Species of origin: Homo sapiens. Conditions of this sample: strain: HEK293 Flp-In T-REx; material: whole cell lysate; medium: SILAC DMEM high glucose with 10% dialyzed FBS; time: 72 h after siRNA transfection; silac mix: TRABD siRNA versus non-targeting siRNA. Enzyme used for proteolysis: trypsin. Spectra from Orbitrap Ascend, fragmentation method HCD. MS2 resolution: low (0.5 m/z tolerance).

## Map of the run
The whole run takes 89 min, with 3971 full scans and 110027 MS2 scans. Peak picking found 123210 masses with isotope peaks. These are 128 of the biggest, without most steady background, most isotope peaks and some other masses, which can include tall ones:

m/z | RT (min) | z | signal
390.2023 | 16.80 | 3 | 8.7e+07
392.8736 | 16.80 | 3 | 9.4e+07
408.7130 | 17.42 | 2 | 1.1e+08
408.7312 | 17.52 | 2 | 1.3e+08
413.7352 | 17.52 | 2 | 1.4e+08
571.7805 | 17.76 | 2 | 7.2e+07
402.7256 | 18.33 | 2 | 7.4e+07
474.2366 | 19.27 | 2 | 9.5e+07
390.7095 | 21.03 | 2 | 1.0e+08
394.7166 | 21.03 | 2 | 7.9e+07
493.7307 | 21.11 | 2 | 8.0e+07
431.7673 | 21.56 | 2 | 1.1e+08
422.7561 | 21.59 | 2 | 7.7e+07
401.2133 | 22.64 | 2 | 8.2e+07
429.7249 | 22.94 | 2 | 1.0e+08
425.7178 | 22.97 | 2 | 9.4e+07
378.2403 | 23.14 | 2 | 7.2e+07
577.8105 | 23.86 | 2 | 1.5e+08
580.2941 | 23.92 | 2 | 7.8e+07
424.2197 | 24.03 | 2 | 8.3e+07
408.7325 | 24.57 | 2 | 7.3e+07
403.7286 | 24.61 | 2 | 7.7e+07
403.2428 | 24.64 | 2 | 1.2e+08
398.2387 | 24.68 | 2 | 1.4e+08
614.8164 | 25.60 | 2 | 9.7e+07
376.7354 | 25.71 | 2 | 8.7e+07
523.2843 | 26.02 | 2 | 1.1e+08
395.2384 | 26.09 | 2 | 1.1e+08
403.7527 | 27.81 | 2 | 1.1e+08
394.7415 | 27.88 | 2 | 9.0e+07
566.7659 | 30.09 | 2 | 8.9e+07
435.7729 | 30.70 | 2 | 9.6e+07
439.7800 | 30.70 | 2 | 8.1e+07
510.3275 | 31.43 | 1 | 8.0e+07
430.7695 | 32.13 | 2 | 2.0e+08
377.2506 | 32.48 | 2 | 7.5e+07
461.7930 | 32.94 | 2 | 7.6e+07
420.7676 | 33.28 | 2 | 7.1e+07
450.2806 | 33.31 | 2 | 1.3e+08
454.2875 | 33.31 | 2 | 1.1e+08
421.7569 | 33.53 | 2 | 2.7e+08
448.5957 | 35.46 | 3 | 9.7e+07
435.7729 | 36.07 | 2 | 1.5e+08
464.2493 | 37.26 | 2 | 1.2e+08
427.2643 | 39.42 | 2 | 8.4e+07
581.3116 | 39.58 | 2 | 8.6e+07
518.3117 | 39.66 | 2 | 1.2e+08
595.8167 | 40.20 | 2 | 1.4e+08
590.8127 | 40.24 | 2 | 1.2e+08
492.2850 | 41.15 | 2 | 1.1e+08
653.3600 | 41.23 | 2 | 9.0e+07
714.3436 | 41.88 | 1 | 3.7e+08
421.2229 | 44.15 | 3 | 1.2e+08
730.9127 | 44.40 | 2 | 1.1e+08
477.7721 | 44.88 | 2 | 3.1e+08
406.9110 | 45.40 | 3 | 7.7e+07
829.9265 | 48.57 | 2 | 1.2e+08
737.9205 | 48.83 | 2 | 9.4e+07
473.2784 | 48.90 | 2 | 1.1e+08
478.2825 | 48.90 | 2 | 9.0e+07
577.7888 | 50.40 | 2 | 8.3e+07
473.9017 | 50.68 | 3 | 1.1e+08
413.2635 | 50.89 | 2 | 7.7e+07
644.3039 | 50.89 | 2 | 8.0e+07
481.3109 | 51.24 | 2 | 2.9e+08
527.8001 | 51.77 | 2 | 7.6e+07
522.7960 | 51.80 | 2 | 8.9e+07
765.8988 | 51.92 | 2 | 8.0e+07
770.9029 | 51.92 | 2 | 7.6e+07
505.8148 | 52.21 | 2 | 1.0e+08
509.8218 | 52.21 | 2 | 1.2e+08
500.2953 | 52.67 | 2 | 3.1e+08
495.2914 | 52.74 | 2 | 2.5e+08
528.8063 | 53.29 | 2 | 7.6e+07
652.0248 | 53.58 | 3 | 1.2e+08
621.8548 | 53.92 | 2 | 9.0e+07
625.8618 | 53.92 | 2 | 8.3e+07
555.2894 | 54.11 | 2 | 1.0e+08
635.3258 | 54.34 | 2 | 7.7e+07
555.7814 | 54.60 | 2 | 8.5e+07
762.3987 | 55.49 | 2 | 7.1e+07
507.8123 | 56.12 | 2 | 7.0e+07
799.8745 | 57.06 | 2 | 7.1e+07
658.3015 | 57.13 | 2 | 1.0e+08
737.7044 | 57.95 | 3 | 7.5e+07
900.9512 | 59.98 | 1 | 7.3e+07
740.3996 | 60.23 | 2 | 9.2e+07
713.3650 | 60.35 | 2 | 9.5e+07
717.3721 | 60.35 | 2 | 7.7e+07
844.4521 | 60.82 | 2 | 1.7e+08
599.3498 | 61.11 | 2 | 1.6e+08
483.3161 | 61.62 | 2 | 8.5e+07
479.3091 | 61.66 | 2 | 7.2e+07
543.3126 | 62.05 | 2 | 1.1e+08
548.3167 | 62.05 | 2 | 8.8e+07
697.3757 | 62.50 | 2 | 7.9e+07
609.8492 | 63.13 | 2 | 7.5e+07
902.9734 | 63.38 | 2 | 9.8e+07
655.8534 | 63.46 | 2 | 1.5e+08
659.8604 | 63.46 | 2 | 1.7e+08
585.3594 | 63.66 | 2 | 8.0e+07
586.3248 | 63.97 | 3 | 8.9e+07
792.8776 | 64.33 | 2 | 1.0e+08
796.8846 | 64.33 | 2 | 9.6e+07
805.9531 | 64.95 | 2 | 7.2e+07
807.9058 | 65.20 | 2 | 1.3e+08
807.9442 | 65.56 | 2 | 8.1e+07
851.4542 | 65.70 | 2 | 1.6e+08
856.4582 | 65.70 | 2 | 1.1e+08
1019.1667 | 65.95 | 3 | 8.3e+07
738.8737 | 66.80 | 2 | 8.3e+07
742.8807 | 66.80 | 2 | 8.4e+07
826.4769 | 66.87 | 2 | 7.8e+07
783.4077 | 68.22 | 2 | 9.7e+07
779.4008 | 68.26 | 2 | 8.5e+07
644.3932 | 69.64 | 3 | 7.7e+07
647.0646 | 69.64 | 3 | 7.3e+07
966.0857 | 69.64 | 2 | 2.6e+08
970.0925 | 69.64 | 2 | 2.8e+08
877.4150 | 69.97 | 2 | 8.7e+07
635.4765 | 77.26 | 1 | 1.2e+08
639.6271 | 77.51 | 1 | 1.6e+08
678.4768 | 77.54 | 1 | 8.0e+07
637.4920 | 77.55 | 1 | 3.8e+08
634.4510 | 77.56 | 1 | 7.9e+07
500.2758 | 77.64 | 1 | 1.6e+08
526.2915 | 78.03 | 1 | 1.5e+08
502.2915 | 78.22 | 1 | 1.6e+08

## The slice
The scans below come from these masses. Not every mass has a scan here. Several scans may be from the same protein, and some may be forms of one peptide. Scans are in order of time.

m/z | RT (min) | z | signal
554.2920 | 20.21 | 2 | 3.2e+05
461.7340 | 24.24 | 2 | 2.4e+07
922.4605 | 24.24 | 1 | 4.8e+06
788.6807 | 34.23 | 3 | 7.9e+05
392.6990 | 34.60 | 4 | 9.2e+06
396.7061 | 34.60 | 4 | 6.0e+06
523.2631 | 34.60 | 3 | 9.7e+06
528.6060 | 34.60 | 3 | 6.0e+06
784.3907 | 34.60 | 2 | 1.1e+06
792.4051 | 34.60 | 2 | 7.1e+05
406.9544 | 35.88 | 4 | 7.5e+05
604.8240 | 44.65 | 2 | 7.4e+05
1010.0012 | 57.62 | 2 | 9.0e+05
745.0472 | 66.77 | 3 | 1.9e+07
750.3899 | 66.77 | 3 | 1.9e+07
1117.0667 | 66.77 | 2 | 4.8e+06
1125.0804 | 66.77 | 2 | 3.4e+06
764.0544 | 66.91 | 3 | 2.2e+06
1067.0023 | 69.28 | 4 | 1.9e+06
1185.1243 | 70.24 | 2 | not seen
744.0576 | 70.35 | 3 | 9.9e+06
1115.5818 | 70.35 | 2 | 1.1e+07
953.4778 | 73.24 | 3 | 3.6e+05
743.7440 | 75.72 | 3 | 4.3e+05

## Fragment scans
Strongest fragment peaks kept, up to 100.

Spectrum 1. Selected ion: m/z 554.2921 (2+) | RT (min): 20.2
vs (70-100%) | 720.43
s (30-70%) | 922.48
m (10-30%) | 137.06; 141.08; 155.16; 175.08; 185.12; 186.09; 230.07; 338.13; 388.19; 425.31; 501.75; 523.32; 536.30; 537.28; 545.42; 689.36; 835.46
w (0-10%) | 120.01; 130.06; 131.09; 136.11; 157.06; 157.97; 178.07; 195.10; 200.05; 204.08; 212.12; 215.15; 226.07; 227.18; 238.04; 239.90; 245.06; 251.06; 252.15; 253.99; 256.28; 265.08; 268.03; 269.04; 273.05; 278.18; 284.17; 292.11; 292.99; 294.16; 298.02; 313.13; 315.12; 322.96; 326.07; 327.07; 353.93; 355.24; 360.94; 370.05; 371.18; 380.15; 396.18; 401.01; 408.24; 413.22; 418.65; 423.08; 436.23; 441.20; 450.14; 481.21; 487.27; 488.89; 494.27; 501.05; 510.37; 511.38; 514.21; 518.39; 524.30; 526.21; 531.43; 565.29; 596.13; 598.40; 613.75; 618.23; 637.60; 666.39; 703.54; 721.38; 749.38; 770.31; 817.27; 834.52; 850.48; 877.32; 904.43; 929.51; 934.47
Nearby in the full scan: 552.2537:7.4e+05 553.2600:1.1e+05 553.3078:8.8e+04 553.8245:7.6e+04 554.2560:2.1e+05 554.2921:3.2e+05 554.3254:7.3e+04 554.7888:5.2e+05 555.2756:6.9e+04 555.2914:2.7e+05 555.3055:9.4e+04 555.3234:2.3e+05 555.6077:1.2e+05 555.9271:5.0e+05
Ranking:
1. [Carbamidomethyl]-KSDPVVSYR [0.85]
2. K[Carbamidomethyl]SDPVVSYR [0.05]
Annotation for the first candidate: Y immonium = 136.11 | y1 = 175.08 | b1 = 186.09 | y2 = 338.13 | b3 = 388.19 | y3-NH3 = 408.24 | y3 = 425.31 | parent-H2O++ = 545.42 | b6-NH3 = 666.39 | y6 = 720.43 | y6 M+1 = 721.38 | y7 = 835.46 | y8-H2O = 904.43 | y8 = 922.48

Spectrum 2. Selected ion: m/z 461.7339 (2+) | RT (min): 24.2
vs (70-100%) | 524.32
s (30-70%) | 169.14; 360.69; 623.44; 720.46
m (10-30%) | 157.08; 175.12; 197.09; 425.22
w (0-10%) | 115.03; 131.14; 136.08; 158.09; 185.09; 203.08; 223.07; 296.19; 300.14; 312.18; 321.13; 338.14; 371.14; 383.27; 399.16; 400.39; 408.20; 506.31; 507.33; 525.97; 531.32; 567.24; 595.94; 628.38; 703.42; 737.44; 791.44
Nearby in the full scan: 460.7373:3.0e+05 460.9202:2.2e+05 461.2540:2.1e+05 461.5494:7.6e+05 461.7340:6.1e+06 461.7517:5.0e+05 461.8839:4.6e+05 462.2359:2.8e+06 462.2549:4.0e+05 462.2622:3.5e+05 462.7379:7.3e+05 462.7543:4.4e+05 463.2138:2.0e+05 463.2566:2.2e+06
Against scan 1, the neutral mass is about 185.12 Da lighter. The peaks in common include that scan's y2, y3 and y6. Moved by the same mass: that scan's b3 to 203.08 (b2 here).
Ranking:
1. SDPVVSYR [0.99]
Annotation: Y immonium = 136.08 | y1-H2O = 157.08 | y1 or a2 = 175.12 | b2-H2O = 185.09 | b2 = 203.08 | b3 = 300.14 | y2-NH3 = 321.13 | y2 = 338.14 | y6++ = 360.69 | b4 = 399.16 | y3-NH3 = 408.20 | y3 = 425.22 | y4-NH3 = 507.33 | y4 = 524.32 | y5 = 623.44 | y6 = 720.46

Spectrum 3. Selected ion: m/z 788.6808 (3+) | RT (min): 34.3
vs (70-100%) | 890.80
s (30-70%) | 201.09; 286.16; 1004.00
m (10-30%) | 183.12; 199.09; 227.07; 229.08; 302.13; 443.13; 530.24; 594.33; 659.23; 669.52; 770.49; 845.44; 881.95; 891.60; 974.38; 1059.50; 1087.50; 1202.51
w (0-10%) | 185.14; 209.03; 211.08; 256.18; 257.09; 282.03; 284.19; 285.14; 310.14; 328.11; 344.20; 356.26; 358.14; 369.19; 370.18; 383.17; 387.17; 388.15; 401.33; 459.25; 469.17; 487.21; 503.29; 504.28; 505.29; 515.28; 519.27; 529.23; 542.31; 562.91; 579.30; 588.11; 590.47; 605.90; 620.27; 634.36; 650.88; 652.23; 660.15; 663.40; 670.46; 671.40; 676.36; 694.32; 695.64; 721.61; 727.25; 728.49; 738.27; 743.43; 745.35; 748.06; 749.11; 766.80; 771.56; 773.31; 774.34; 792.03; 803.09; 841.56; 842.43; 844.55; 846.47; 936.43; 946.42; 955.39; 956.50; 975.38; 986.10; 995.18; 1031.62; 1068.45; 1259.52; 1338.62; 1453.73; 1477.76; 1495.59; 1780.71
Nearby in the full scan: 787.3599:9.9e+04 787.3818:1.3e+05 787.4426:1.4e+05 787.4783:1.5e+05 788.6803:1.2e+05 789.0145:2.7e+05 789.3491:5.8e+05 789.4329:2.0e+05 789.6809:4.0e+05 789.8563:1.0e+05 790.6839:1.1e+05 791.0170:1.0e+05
Ranking:
1. EVEPEPTEDK[Label:13C(6)15N(2)]DLEADEEDTR[Label:13C(6)15N(4)] [0.99]
Annotation: y1 = 185.14 | a2 = 201.09 | b2-H2O = 211.08 | b2 = 229.08 | y2 = 286.16 | b3 = 358.14 | y3-H2O = 383.17 | y6++ = 388.15 | y3 = 401.33 | y4 = 530.24 | y15+++ = 594.33 | y5 = 659.23 | y5 M+1 = 660.15 | y12++ = 727.25 | y6 = 774.34 | y13++ = 792.03 | y14++ = 842.43 | y7 = 845.44 | y7 M+1 = 846.47 | y15-H2O++ = 881.95 | y15++ = 890.80 | y16-H2O++ = 946.42 | y16++ = 955.39 | y8 = 974.38 | y8 M+1 = 975.38 | y17++ = 1004.00 | y18-H2O++ = 1059.50 | y18++ = 1068.45 | y9 = 1087.50 | y10 = 1202.51 | b11-H2O = 1259.52 | y11 = 1338.62 | y12 = 1453.73 | y15 = 1780.71

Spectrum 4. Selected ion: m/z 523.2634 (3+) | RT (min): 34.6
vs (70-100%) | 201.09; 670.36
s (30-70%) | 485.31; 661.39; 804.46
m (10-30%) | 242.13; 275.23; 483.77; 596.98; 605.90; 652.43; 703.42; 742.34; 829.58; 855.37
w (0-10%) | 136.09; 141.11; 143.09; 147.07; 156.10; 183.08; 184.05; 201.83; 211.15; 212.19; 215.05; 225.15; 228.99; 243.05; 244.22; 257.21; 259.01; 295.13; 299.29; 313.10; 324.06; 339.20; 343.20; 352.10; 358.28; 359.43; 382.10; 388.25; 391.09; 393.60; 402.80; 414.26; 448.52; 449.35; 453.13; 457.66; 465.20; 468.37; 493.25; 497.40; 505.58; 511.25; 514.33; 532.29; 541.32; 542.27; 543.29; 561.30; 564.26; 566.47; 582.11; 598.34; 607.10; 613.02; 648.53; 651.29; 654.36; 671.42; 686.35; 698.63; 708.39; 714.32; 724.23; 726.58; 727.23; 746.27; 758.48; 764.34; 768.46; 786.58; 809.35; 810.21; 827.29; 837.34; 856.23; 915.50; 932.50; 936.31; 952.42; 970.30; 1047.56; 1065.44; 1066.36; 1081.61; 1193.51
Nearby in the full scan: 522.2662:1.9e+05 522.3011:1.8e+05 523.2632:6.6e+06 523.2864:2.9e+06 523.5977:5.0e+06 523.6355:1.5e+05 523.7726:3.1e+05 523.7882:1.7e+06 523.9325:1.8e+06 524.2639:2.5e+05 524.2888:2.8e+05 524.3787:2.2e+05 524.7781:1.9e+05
Ranking:
1. DLEEDHAC[Carbamidomethyl]IPIKK [0.99]
Annotation: y1 = 147.07 | a2 = 201.09 | b4++ = 244.22 | y2-H2O = 257.21 | y2 = 275.23 | y3 = 388.25 | y8++ = 483.77 | y4 = 485.31 | y9++ = 541.32 | y10-H2O++ = 596.98 | y5 = 598.34 | y10++ = 605.90 | y11-H2O++ = 661.39 | y11++ = 670.36 | y6 = 758.48 | y7 = 829.58 | b8 = 970.30 | b9-H2O = 1065.44 | b9-H2O M+1 = 1066.36 | y9 = 1081.61

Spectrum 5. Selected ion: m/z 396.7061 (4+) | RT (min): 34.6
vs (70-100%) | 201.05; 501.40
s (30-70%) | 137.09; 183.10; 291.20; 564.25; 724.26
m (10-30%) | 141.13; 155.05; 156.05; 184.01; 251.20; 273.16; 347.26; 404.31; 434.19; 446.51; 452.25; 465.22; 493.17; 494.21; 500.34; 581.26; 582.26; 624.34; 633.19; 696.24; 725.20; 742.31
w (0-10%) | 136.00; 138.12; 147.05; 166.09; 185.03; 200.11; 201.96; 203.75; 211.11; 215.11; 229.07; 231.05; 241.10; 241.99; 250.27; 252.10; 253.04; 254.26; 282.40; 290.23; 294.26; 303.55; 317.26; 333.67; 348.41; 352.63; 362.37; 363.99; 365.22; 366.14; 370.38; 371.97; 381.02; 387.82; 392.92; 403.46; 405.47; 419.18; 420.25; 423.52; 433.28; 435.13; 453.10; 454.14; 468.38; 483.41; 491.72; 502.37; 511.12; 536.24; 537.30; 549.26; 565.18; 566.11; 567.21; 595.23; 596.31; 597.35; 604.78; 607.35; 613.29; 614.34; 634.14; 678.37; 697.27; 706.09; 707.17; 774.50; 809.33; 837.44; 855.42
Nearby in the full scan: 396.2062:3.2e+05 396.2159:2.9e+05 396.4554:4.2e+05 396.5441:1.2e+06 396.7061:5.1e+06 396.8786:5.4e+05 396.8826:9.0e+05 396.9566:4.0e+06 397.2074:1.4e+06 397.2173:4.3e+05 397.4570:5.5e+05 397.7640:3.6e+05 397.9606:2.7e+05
Against scan 4, this peptide measures about 16.03 Da heavier. Moved by the same mass: scan 4's y2 to 291.20, y3 to 404.31, y4 to 501.40, y6 to 774.50.
Ranking:
1. DLEEDHAC[Carbamidomethyl]IPIK[Label:13C(6)15N(2)]K[Label:13C(6)15N(2)] [0.99]
Annotation: y1-H2O = 137.09 | y1 = 155.05 | a2 = 201.05 | b2-H2O = 211.11 | b2 = 229.07 | y4++ = 251.20 | y2-H2O = 273.16 | y2 = 291.20 | y6++ = 387.82 | y3 = 404.31 | y4-H2O or y8-NH3++ = 483.41 | y4 = 501.40 | y4 M+1 = 502.37 | y6 = 774.50

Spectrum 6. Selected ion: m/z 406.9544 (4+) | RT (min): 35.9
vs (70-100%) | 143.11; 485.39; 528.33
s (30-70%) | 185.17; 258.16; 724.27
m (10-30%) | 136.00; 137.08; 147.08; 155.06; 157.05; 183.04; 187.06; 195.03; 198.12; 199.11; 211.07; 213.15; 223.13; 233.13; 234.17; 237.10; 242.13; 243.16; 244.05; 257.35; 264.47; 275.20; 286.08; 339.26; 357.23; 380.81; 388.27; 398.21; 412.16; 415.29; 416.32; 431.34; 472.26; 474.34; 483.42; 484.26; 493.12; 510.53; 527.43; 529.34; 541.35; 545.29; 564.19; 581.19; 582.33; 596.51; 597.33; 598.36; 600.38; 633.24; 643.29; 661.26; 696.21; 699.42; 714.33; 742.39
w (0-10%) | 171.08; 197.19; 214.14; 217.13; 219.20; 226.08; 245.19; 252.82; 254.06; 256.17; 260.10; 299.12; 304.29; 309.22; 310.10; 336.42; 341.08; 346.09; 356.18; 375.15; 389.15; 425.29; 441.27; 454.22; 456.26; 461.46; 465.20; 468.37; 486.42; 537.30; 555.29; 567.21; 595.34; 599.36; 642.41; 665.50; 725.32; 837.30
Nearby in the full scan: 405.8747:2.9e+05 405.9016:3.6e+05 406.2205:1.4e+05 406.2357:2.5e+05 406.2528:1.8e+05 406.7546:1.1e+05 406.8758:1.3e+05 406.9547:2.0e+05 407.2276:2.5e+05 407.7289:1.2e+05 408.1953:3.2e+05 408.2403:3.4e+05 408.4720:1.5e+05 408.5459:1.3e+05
Compared with scan 4, this peptide measures about 57.02 Da heavier. The peaks in common include scan 4's y1, y2, y3, y4, y5 and y9++.
Ranking:
1. [Carbamidomethyl]-DLEEDHAC[Carbamidomethyl]IPIKK [0.60]
Annotation: y1 = 147.08 | a2 = 258.16 | y2 = 275.20 | b2 = 286.08 | y3 = 388.27 | y7++ or b3 = 415.29 | b7-H2O++ = 425.29 | y4 = 485.39 | y4 M+1 = 486.42 | y9++ = 541.35 | y5 = 598.36 | y5 M+1 = 599.36

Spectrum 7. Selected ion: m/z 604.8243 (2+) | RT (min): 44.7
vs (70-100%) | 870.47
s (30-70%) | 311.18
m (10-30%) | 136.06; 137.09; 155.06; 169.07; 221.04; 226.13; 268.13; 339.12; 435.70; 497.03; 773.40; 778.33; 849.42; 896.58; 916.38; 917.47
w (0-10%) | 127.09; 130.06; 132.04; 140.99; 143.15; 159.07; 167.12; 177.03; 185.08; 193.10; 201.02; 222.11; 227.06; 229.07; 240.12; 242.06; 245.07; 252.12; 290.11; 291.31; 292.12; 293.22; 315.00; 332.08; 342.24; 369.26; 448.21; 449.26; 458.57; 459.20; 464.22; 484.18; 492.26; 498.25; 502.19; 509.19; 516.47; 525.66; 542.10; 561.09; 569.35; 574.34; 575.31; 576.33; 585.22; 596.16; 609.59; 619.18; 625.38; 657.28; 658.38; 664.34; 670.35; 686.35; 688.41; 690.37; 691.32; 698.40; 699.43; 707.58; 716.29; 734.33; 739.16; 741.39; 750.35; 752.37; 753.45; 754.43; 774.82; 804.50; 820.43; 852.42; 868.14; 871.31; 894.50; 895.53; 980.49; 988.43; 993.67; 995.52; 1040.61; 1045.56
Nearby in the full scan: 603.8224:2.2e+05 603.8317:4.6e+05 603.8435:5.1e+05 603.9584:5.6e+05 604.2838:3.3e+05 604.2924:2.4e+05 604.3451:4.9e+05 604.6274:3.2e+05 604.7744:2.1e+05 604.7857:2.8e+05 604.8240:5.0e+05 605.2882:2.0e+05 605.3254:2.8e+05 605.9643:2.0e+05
Ranking:
1. APGIPSGMETLK[Label:13C(6)15N(2)] [0.99]
Annotation: y1 = 155.06 | b2 = 169.07 | b3 = 226.13 | y2 = 268.13 | a4 = 311.18 | b4 = 339.12 | y3 = 369.26 | y8++ = 435.70 | y4 = 498.25 | y6 = 686.35 | y7 = 773.40 | y8-H2O = 852.42 | y8 = 870.47 | y8 M+1 = 871.31 | y10 = 1040.61

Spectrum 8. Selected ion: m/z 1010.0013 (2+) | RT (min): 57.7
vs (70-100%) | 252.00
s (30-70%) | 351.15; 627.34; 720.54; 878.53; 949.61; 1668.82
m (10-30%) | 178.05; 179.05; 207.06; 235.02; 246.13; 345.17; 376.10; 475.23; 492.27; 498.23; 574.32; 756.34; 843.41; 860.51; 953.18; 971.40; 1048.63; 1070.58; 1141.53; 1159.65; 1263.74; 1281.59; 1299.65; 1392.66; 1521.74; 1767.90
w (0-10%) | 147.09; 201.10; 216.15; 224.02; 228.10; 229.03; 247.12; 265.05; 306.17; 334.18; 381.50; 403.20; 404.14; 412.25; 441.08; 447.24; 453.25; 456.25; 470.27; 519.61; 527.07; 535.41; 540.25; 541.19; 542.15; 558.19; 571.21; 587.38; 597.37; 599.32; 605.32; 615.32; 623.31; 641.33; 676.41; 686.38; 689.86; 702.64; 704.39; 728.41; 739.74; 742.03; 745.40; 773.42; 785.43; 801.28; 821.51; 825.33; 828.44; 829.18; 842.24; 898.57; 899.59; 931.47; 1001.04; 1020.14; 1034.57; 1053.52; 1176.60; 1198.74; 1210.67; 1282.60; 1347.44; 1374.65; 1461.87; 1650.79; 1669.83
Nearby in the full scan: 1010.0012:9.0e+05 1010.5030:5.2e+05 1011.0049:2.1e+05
Ranking:
1. [Carbamidomethyl]-GHVFEESQVAGTPMFVVK [0.70]
2. GH[Carbamidomethyl]VFEESQVAGTPMFVVK [0.05]
Annotation for the first candidate: y1 = 147.09 | a2 = 224.02 | y2-H2O = 228.10 | y2 = 246.13 | b2 = 252.00 | b3-NH3 = 334.18 | y3 = 345.17 | b3 = 351.15 | a4 = 470.27 | y9++ or y4-NH3 = 475.23 | y4 = 492.27 | b4 = 498.23 | a5 = 599.32 | y5-H2O = 605.32 | y5 = 623.31 | b5 = 627.34 | y6 = 720.54 | a6 = 728.41 | b6 = 756.34 | y7 = 821.51 | b7-H2O = 825.33 | b7 = 843.41 | y8-H2O = 860.51 | y8 = 878.53 | y9-H2O = 931.47 | y9 = 949.61 | y17++ = 953.18 | b8 = 971.40 | parent-H2O++ = 1001.04 | y10 = 1048.63 | b9-NH3 = 1053.52 | b9 = 1070.58 | b10 = 1141.53 | y11-NH3 = 1159.65 | y11 = 1176.60 | y12 = 1263.74 | b12-H2O = 1281.59 | b12 = 1299.65 | y13-H2O = 1374.65 | y13 = 1392.66 | y14 = 1521.74 | y15-H2O = 1650.79 | y15 = 1668.82 | y15 M+1 = 1669.83 | y16 = 1767.90

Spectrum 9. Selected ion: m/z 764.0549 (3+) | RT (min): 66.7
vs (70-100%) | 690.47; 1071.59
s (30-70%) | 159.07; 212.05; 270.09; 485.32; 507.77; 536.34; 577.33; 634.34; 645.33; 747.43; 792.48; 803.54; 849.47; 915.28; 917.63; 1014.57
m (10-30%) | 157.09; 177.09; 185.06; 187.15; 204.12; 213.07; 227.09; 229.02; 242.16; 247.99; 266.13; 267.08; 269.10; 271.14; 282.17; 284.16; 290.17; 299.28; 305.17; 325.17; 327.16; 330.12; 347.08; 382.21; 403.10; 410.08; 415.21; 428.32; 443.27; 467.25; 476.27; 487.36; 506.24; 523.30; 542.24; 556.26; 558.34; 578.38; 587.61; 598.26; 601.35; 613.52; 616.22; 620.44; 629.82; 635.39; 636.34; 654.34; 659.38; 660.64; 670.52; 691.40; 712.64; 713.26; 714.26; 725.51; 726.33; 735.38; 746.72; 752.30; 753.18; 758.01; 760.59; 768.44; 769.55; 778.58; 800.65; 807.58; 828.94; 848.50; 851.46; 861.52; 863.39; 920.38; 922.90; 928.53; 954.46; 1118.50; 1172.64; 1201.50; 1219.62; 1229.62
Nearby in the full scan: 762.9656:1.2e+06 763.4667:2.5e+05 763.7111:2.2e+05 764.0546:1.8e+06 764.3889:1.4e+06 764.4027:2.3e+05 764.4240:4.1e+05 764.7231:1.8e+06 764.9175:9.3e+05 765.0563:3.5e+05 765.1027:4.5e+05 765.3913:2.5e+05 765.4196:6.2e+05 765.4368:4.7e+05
Ranking:
1. [Carbamidomethyl]-KIWC[Carbamidomethyl]FGPDGTGPNILTDITK [0.70]
2. K[Carbamidomethyl]IWC[Carbamidomethyl]FGPDGTGPNILTDITK [0.05]
Annotation for the first candidate: W immonium = 159.07 | b2-NH3 = 282.17 | b2 = 299.28 | b3-H2O = 467.25 | y4 = 476.27 | b3 = 485.32 | y9++ = 507.77 | y10++ = 536.34 | y5 = 577.33 | y5 M+1 = 578.38 | b4 = 645.33 | y6 = 690.47 | y6 M+1 = 691.40 | b5 = 792.48 | y7 = 803.54 | b6 = 849.47 | y8 = 917.63 | y9 = 1014.57 | y10 = 1071.59 | b9 = 1118.50 | y11 = 1172.64 | b10 = 1219.62 | y12 = 1229.62

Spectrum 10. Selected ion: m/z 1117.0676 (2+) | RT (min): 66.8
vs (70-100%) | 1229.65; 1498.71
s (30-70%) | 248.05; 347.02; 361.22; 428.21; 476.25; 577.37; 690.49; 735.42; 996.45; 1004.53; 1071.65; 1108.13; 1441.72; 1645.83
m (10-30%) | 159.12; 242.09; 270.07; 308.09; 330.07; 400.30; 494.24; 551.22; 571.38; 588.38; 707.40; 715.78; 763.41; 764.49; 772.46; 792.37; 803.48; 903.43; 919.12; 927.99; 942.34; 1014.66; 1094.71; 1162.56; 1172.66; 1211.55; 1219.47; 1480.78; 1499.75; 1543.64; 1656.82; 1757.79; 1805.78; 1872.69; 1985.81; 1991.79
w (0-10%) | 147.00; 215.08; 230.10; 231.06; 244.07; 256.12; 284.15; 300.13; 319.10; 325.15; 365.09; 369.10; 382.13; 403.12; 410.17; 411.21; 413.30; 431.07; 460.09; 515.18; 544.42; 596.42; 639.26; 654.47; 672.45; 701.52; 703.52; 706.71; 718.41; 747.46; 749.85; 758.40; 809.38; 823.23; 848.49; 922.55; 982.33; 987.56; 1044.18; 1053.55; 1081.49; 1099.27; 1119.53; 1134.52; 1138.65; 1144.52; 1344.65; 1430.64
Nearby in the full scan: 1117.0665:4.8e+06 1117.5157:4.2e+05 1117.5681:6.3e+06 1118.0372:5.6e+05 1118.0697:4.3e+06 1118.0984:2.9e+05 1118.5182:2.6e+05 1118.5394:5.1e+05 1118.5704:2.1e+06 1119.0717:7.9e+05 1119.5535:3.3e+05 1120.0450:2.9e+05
Ranking:
1. KIWC[Carbamidomethyl]FGPDGTGPNILTDITK [0.99]
Annotation: y1 = 147.00 | W immonium = 159.12 | y2-H2O = 230.10 | y2-NH3 = 231.06 | b2 = 242.09 | y2 = 248.05 | y3 = 361.22 | a3 = 400.30 | b3-H2O = 410.17 | b3 = 428.21 | y4 = 476.25 | b4-NH3 = 571.38 | y5 = 577.37 | b4 = 588.38 | y6-H2O = 672.45 | y6 = 690.49 | a5 = 707.40 | b13++ = 715.78 | b5-NH3 = 718.41 | b5 = 735.42 | y15++ = 749.85 | b14++ = 772.46 | b6 = 792.37 | y7 = 803.48 | y17++ = 903.43 | y18++ = 996.45 | b8 = 1004.53 | y9 = 1014.66 | y10 = 1071.65 | parent-H2O++ = 1108.13 | a10 = 1134.52 | b10-H2O = 1144.52 | b10 = 1162.56 | y11 = 1172.66 | b11 = 1219.47 | y12 = 1229.65 | y13 = 1344.65 | b13 = 1430.64 | y14 = 1441.72 | y15-H2O = 1480.78 | y15 = 1498.71 | y15 M+1 = 1499.75 | b14 = 1543.64 | y16 = 1645.83 | b15 = 1656.82 | b16 = 1757.79 | y17 = 1805.78 | b17 = 1872.69 | b18 = 1985.81 | y18 = 1991.79

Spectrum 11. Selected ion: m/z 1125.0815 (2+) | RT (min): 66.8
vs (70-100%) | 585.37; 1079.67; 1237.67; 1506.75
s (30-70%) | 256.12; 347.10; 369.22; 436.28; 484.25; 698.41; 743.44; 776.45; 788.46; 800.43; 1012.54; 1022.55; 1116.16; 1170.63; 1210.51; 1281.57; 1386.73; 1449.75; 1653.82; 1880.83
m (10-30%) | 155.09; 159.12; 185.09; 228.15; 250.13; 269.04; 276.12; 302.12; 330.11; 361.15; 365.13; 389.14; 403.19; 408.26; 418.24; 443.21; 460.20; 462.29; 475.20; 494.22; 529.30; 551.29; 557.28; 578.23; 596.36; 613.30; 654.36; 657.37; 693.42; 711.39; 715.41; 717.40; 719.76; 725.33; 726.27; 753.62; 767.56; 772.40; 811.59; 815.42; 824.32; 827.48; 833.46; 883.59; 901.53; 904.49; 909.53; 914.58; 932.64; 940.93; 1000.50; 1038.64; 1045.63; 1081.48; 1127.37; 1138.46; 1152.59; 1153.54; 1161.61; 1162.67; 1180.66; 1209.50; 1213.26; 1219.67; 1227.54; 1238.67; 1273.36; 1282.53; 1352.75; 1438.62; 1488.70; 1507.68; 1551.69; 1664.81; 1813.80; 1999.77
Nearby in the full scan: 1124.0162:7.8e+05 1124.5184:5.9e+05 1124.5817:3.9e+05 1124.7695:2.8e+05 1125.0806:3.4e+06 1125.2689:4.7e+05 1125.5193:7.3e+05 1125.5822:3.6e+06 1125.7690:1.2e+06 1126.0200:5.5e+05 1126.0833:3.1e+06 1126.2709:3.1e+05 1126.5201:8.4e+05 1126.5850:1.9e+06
Ranking:
1. K[Label:13C(6)15N(2)]IWC[Carbamidomethyl]FGPDGTGPNILTDITK[Label:13C(6)15N(2)] [0.99]
Annotation: y1 = 155.09 | W immonium = 159.12 | b2 = 250.13 | y2 = 256.12 | y3 = 369.22 | a3 = 408.26 | b3-H2O = 418.24 | b3 = 436.28 | y4 = 484.25 | b4-H2O = 578.23 | y5 = 585.37 | b4 = 596.36 | y6 = 698.41 | a5 = 715.41 | b5-H2O = 725.33 | b5 = 743.44 | a6 = 772.40 | b14++ = 776.45 | b6 = 800.43 | y7 = 811.59 | y16++ = 827.48 | b16++ = 883.59 | b17++ = 940.93 | y18++ = 1000.50 | b8 = 1012.54 | y9 = 1022.55 | y10 = 1079.67 | parent-H2O++ = 1116.16 | b10-H2O = 1152.59 | y11-H2O = 1162.67 | b10 = 1170.63 | y11 = 1180.66 | b11-H2O = 1209.50 | b11-NH3 = 1210.51 | y12-H2O = 1219.67 | b11 = 1227.54 | y12 = 1237.67 | y12 M+1 = 1238.67 | y13 = 1352.75 | b13 = 1438.62 | y14 = 1449.75 | y15 = 1506.75 | y15 M+1 = 1507.68 | b14 = 1551.69 | y16 = 1653.82 | b15 = 1664.81 | y17 = 1813.80 | b17 = 1880.83

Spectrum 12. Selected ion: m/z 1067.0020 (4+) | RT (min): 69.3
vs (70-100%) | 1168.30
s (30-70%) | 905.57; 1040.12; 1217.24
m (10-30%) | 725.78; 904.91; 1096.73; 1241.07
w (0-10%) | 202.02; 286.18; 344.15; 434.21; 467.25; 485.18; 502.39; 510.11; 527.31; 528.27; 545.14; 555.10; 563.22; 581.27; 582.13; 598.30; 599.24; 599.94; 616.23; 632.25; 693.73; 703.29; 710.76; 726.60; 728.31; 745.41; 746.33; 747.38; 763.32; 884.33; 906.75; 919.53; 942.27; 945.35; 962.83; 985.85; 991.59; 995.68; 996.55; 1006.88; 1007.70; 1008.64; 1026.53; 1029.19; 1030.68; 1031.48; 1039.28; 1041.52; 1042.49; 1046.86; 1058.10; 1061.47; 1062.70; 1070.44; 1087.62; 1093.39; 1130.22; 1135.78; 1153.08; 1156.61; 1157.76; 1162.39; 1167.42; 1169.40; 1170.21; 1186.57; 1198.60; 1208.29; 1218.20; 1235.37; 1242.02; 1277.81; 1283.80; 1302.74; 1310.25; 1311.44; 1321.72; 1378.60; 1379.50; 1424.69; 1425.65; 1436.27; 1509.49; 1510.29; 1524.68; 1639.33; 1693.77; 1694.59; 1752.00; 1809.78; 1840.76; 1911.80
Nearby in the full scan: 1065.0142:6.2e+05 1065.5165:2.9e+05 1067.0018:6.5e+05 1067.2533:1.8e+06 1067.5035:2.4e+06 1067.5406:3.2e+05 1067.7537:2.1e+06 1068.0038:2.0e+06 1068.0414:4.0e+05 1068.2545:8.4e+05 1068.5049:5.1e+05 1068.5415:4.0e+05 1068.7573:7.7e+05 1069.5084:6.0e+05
Ranking:
1. SNTGGQAFPQC[Carbamidomethyl]VFDHWQILPGDPFDNSSR[Label:13C(6)15N(4)]PSQVVAETR[Label:13C(6)15N(4)] [0.99]
Annotation: b2 = 202.02 | b6-H2O = 527.31 | b6-NH3 = 528.27 | b6 = 545.14 | b7-H2O = 598.30 | b7-NH3 = 599.24 | b7 = 616.23 | y13++ or y20-H2O+++ = 725.78 | b8-H2O = 745.41 | b8-NH3 = 746.33 | b8-NH3 M+1 = 747.38 | b8 = 763.32 | y16++ = 905.57 | y18++ = 991.59 | y9 = 996.55 | y19++ or y27+++ = 1040.12 | y20++ = 1096.73 | y21++ = 1153.08 | y30+++ = 1168.30 | y22++ = 1217.24 | y32+++ = 1241.07 | y23++ = 1310.25 | y24++ = 1378.60 | y25++ = 1436.27 | b14 = 1509.49 | y28++ = 1639.33 | y30++ = 1752.00 | y16 = 1809.78 | b33++ = 1840.76

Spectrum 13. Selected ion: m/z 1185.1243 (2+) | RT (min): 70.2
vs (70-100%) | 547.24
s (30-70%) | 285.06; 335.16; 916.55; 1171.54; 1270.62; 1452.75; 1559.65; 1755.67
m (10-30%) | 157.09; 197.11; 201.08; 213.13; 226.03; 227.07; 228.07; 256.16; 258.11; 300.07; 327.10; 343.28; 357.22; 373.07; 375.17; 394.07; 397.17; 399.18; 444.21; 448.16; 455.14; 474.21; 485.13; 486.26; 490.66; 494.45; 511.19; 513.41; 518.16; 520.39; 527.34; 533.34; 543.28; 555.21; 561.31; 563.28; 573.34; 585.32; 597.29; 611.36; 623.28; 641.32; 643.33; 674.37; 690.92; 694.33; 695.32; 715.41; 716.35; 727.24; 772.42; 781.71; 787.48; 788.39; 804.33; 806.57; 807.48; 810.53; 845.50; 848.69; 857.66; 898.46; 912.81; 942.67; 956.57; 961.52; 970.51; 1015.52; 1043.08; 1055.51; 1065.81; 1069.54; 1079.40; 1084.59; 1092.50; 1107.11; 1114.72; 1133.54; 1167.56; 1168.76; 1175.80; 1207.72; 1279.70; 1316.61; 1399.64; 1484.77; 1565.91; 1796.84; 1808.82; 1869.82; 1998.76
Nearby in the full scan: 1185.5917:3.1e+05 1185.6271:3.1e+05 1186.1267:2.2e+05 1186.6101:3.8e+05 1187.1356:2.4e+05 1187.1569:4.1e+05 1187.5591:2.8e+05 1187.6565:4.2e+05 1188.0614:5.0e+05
Ranking:
1. GVQYLNEIK[Label:13C(6)15N(2)]DSVVAGFQWATK[Label:13C(6)15N(2)] [0.99]
Annotation: b2 = 157.09 | y2 = 256.16 | b3 = 285.06 | y3 = 327.10 | b4 = 448.16 | y4 = 513.41 | a5 = 533.34 | b5-H2O = 543.28 | b5 = 561.31 | y5-H2O = 623.28 | y5 = 641.32 | b7-NH3 = 787.48 | b7 = 804.33 | y7 = 845.50 | y8-H2O = 898.46 | y8 = 916.55 | y17++ = 961.52 | y9 = 1015.52 | y18++ = 1043.08 | y19++ = 1107.11 | y10 = 1114.72 | y12 = 1316.61 | y13 = 1452.75 | y14 = 1565.91 | y16 = 1808.82

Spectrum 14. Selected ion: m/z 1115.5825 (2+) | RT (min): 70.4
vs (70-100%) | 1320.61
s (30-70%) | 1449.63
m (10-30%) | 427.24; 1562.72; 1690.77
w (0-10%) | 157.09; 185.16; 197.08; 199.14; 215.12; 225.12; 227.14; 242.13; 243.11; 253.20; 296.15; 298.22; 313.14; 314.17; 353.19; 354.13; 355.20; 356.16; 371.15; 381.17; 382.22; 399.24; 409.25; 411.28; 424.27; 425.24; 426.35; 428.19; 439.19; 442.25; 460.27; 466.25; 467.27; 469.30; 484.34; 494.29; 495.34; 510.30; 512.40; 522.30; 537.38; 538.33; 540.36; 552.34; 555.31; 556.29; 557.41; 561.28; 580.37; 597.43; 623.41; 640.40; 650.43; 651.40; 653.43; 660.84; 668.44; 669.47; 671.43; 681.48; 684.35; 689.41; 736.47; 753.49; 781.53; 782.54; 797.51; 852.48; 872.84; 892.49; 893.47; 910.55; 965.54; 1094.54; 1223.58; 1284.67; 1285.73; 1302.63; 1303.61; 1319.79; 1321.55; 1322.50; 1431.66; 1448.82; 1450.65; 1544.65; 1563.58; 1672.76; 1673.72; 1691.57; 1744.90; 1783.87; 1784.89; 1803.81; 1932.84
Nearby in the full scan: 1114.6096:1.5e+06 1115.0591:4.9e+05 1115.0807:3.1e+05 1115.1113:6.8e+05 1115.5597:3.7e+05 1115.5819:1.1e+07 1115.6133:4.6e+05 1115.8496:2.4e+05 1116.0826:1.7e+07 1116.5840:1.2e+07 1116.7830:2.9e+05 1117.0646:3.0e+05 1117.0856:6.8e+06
Ranking:
1. ALLELQLEPEELYQTFQR[Label:13C(6)15N(4)] [0.99]
Annotation: a2 = 157.09 | b3 = 298.22 | y2 = 313.14 | a4 = 399.24 | b4-H2O = 409.25 | b4 = 427.24 | b4 M+1 = 428.19 | y3-H2O = 442.25 | y3 = 460.27 | a5 = 512.40 | b5-H2O = 522.30 | b5 = 540.36 | y4 = 561.28 | b6-H2O = 650.43 | b6-NH3 = 651.40 | b6 = 668.44 | b6 M+1 = 669.47 | y5 = 689.41 | b7 = 781.53 | b7 M+1 = 782.54 | y6 = 852.48 | b8 = 910.55 | y7 = 965.54 | y8 = 1094.54 | y9 = 1223.58 | y10-H2O = 1302.63 | y10 = 1320.61 | y10 M+1 = 1321.55 | y11-H2O = 1431.66 | y11 = 1449.63 | y11 M+1 = 1450.65 | y12 = 1562.72 | y12 M+1 = 1563.58 | y13-H2O = 1672.76 | y13-NH3 = 1673.72 | y13 = 1690.77 | y13 M+1 = 1691.57 | y14 = 1803.81 | y15 = 1932.84

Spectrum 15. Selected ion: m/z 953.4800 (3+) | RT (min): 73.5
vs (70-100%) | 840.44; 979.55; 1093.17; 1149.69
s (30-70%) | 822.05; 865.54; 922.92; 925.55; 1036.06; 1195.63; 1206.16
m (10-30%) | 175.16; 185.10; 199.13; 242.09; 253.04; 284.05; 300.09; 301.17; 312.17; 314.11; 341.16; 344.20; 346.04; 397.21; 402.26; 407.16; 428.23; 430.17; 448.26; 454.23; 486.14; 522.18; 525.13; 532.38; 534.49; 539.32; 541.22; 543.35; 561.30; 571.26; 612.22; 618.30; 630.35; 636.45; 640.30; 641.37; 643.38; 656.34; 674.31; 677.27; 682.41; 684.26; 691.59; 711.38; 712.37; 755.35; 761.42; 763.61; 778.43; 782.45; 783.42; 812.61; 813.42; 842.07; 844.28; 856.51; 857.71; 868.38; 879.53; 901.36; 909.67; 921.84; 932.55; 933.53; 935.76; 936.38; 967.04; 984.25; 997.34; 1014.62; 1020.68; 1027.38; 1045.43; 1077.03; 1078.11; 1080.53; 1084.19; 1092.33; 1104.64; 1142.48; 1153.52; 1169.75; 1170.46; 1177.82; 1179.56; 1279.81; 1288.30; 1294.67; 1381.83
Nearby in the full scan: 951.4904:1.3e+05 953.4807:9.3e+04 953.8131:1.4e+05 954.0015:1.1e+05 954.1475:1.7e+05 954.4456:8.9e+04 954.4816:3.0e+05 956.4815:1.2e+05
Ranking:
1. DGAGFLINLIDSPGH[Carbamidomethyl]VDFSSEVTAALR [0.70]
Annotation: y1 = 175.16 | b4 = 301.17 | b5-H2O or y4 = 430.17 | b5 = 448.26 | b6 = 561.30 | y6 = 630.35 | b7-H2O = 656.34 | b7 = 674.31 | y15++ = 822.05 | y16++ = 865.54 | y17++ = 922.92 | y9 = 933.53 | y18++ = 979.55 | b10 = 1014.62 | y19++ = 1036.06 | y10 = 1080.53 | y20++ = 1093.17 | y21++ = 1149.69 | y11 = 1195.63 | y22++ = 1206.16 | y23++ = 1279.81 | y12 = 1294.67

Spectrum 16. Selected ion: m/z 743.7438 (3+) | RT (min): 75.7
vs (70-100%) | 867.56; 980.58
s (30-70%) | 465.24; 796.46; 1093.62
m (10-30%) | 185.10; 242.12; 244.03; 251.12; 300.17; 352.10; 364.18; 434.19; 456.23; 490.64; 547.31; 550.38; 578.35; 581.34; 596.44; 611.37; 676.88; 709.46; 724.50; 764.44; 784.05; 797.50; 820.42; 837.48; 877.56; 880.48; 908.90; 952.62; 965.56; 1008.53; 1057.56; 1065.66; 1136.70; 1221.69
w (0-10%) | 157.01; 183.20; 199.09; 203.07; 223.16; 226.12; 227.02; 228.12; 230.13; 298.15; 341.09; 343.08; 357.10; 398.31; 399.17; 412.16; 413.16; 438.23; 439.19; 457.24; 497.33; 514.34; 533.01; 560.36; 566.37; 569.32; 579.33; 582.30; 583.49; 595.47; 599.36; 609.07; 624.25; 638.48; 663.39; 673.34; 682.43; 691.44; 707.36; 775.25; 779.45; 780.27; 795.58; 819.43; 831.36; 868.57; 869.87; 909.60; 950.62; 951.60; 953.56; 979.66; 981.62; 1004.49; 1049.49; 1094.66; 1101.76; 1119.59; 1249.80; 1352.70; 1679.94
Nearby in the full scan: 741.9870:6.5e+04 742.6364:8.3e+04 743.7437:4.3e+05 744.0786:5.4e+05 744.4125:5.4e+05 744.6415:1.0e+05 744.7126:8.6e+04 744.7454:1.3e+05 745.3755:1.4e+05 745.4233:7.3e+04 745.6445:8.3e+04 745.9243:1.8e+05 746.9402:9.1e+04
Ranking:
1. RWLPAGDALLQMITIHLPSP [0.99]
Annotation: y2-H2O = 185.10 | y2 = 203.07 | y3 = 300.17 | b2 = 343.08 | b8++ = 434.19 | b3-H2O = 438.23 | b3 = 456.23 | b3 M+1 = 457.24 | b10++ = 547.31 | y5 = 550.38 | b11++ = 611.37 | b5 = 624.25 | y6 = 663.39 | b12++ = 676.88 | b13-H2O++ = 724.50 | y7 = 764.44 | b7-NH3 = 779.45 | b14++ = 784.05 | b7 = 796.46 | b7 M+1 = 797.50 | b8 = 867.56 | b8 M+1 = 868.57 | y8 = 877.56 | b16++ = 908.90 | b17++ = 965.56 | b9 = 980.58 | b9 M+1 = 981.62 | y9 = 1008.53 | b19++ = 1057.56 | b10 = 1093.62 | b10 M+1 = 1094.66 | y10-NH3 = 1119.59 | y10 = 1136.70 | b11 = 1221.69 | y11 = 1249.80 | b12 = 1352.70 | b15 = 1679.94

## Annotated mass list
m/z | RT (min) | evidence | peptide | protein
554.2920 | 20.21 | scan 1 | [Carbamidomethyl]-KSDPVVSYR (site uncertain) | EEF2
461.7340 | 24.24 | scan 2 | SDPVVSYR | EEF2
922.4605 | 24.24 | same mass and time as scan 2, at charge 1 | SDPVVSYR | EEF2
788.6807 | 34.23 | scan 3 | EVEPEPTEDK[Label:13C(6)15N(2)]DLEADEEDTR[Label:13C(6)15N(4)] | EIF2S2
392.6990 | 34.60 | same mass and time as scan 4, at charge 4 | DLEEDHAC[Carbamidomethyl]IPIKK | EEF2
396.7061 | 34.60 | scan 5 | DLEEDHAC[Carbamidomethyl]IPIK[Label:13C(6)15N(2)]K[Label:13C(6)15N(2)] | EEF2
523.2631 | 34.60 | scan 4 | DLEEDHAC[Carbamidomethyl]IPIKK | EEF2
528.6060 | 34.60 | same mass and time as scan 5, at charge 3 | DLEEDHAC[Carbamidomethyl]IPIK[Label:13C(6)15N(2)]K[Label:13C(6)15N(2)] | EEF2
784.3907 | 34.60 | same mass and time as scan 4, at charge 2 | DLEEDHAC[Carbamidomethyl]IPIKK | EEF2
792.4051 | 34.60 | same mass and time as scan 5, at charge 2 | DLEEDHAC[Carbamidomethyl]IPIK[Label:13C(6)15N(2)]K[Label:13C(6)15N(2)] | EEF2
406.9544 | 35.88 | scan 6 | [Carbamidomethyl]-DLEEDHAC[Carbamidomethyl]IPIKK (uncertain) | EEF2, if the peptide is right
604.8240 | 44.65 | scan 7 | APGIPSGMETLK[Label:13C(6)15N(2)] | SULT1A1
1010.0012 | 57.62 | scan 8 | [Carbamidomethyl]-GHVFEESQVAGTPMFVVK (uncertain) | EEF2, if the peptide is right
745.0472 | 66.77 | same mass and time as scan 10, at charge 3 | KIWC[Carbamidomethyl]FGPDGTGPNILTDITK | EEF2
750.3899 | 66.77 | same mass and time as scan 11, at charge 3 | K[Label:13C(6)15N(2)]IWC[Carbamidomethyl]FGPDGTGPNILTDITK[Label:13C(6)15N(2)] | EEF2
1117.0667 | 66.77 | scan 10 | KIWC[Carbamidomethyl]FGPDGTGPNILTDITK | EEF2
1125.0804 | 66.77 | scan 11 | K[Label:13C(6)15N(2)]IWC[Carbamidomethyl]FGPDGTGPNILTDITK[Label:13C(6)15N(2)] | EEF2
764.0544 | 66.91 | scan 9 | [Carbamidomethyl]-KIWC[Carbamidomethyl]FGPDGTGPNILTDITK (uncertain) | EEF2, if the peptide is right
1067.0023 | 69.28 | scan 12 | SNTGGQAFPQC[Carbamidomethyl]VFDHWQILPGDPFDNSSR[Label:13C(6)15N(4)]PSQVVAETR[Label:13C(6)15N(4)] | EEF2
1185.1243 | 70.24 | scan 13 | GVQYLNEIK[Label:13C(6)15N(2)]DSVVAGFQWATK[Label:13C(6)15N(2)] | EEF2
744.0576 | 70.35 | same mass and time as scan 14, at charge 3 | ALLELQLEPEELYQTFQR[Label:13C(6)15N(4)] | EEF2
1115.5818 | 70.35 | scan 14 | ALLELQLEPEELYQTFQR[Label:13C(6)15N(4)] | EEF2
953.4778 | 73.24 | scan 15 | DGAGFLINLIDSPGH[Carbamidomethyl]VDFSSEVTAALR (uncertain) | EEF2, if the peptide is right
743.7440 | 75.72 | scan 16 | RWLPAGDALLQMITIHLPSP | EEF2

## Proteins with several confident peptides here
- Scans 1, 2, 4, 5, 10, 11, 12, 13, 14 and 16: 8 peptides of Elongation factor 2 (EEF2, P13639). These scans cover residues 163-180, 342-361, 560-580, 648-688 and 802-839 of its 858 residues. Scans 6, 8, 9 and 15 may belong here too.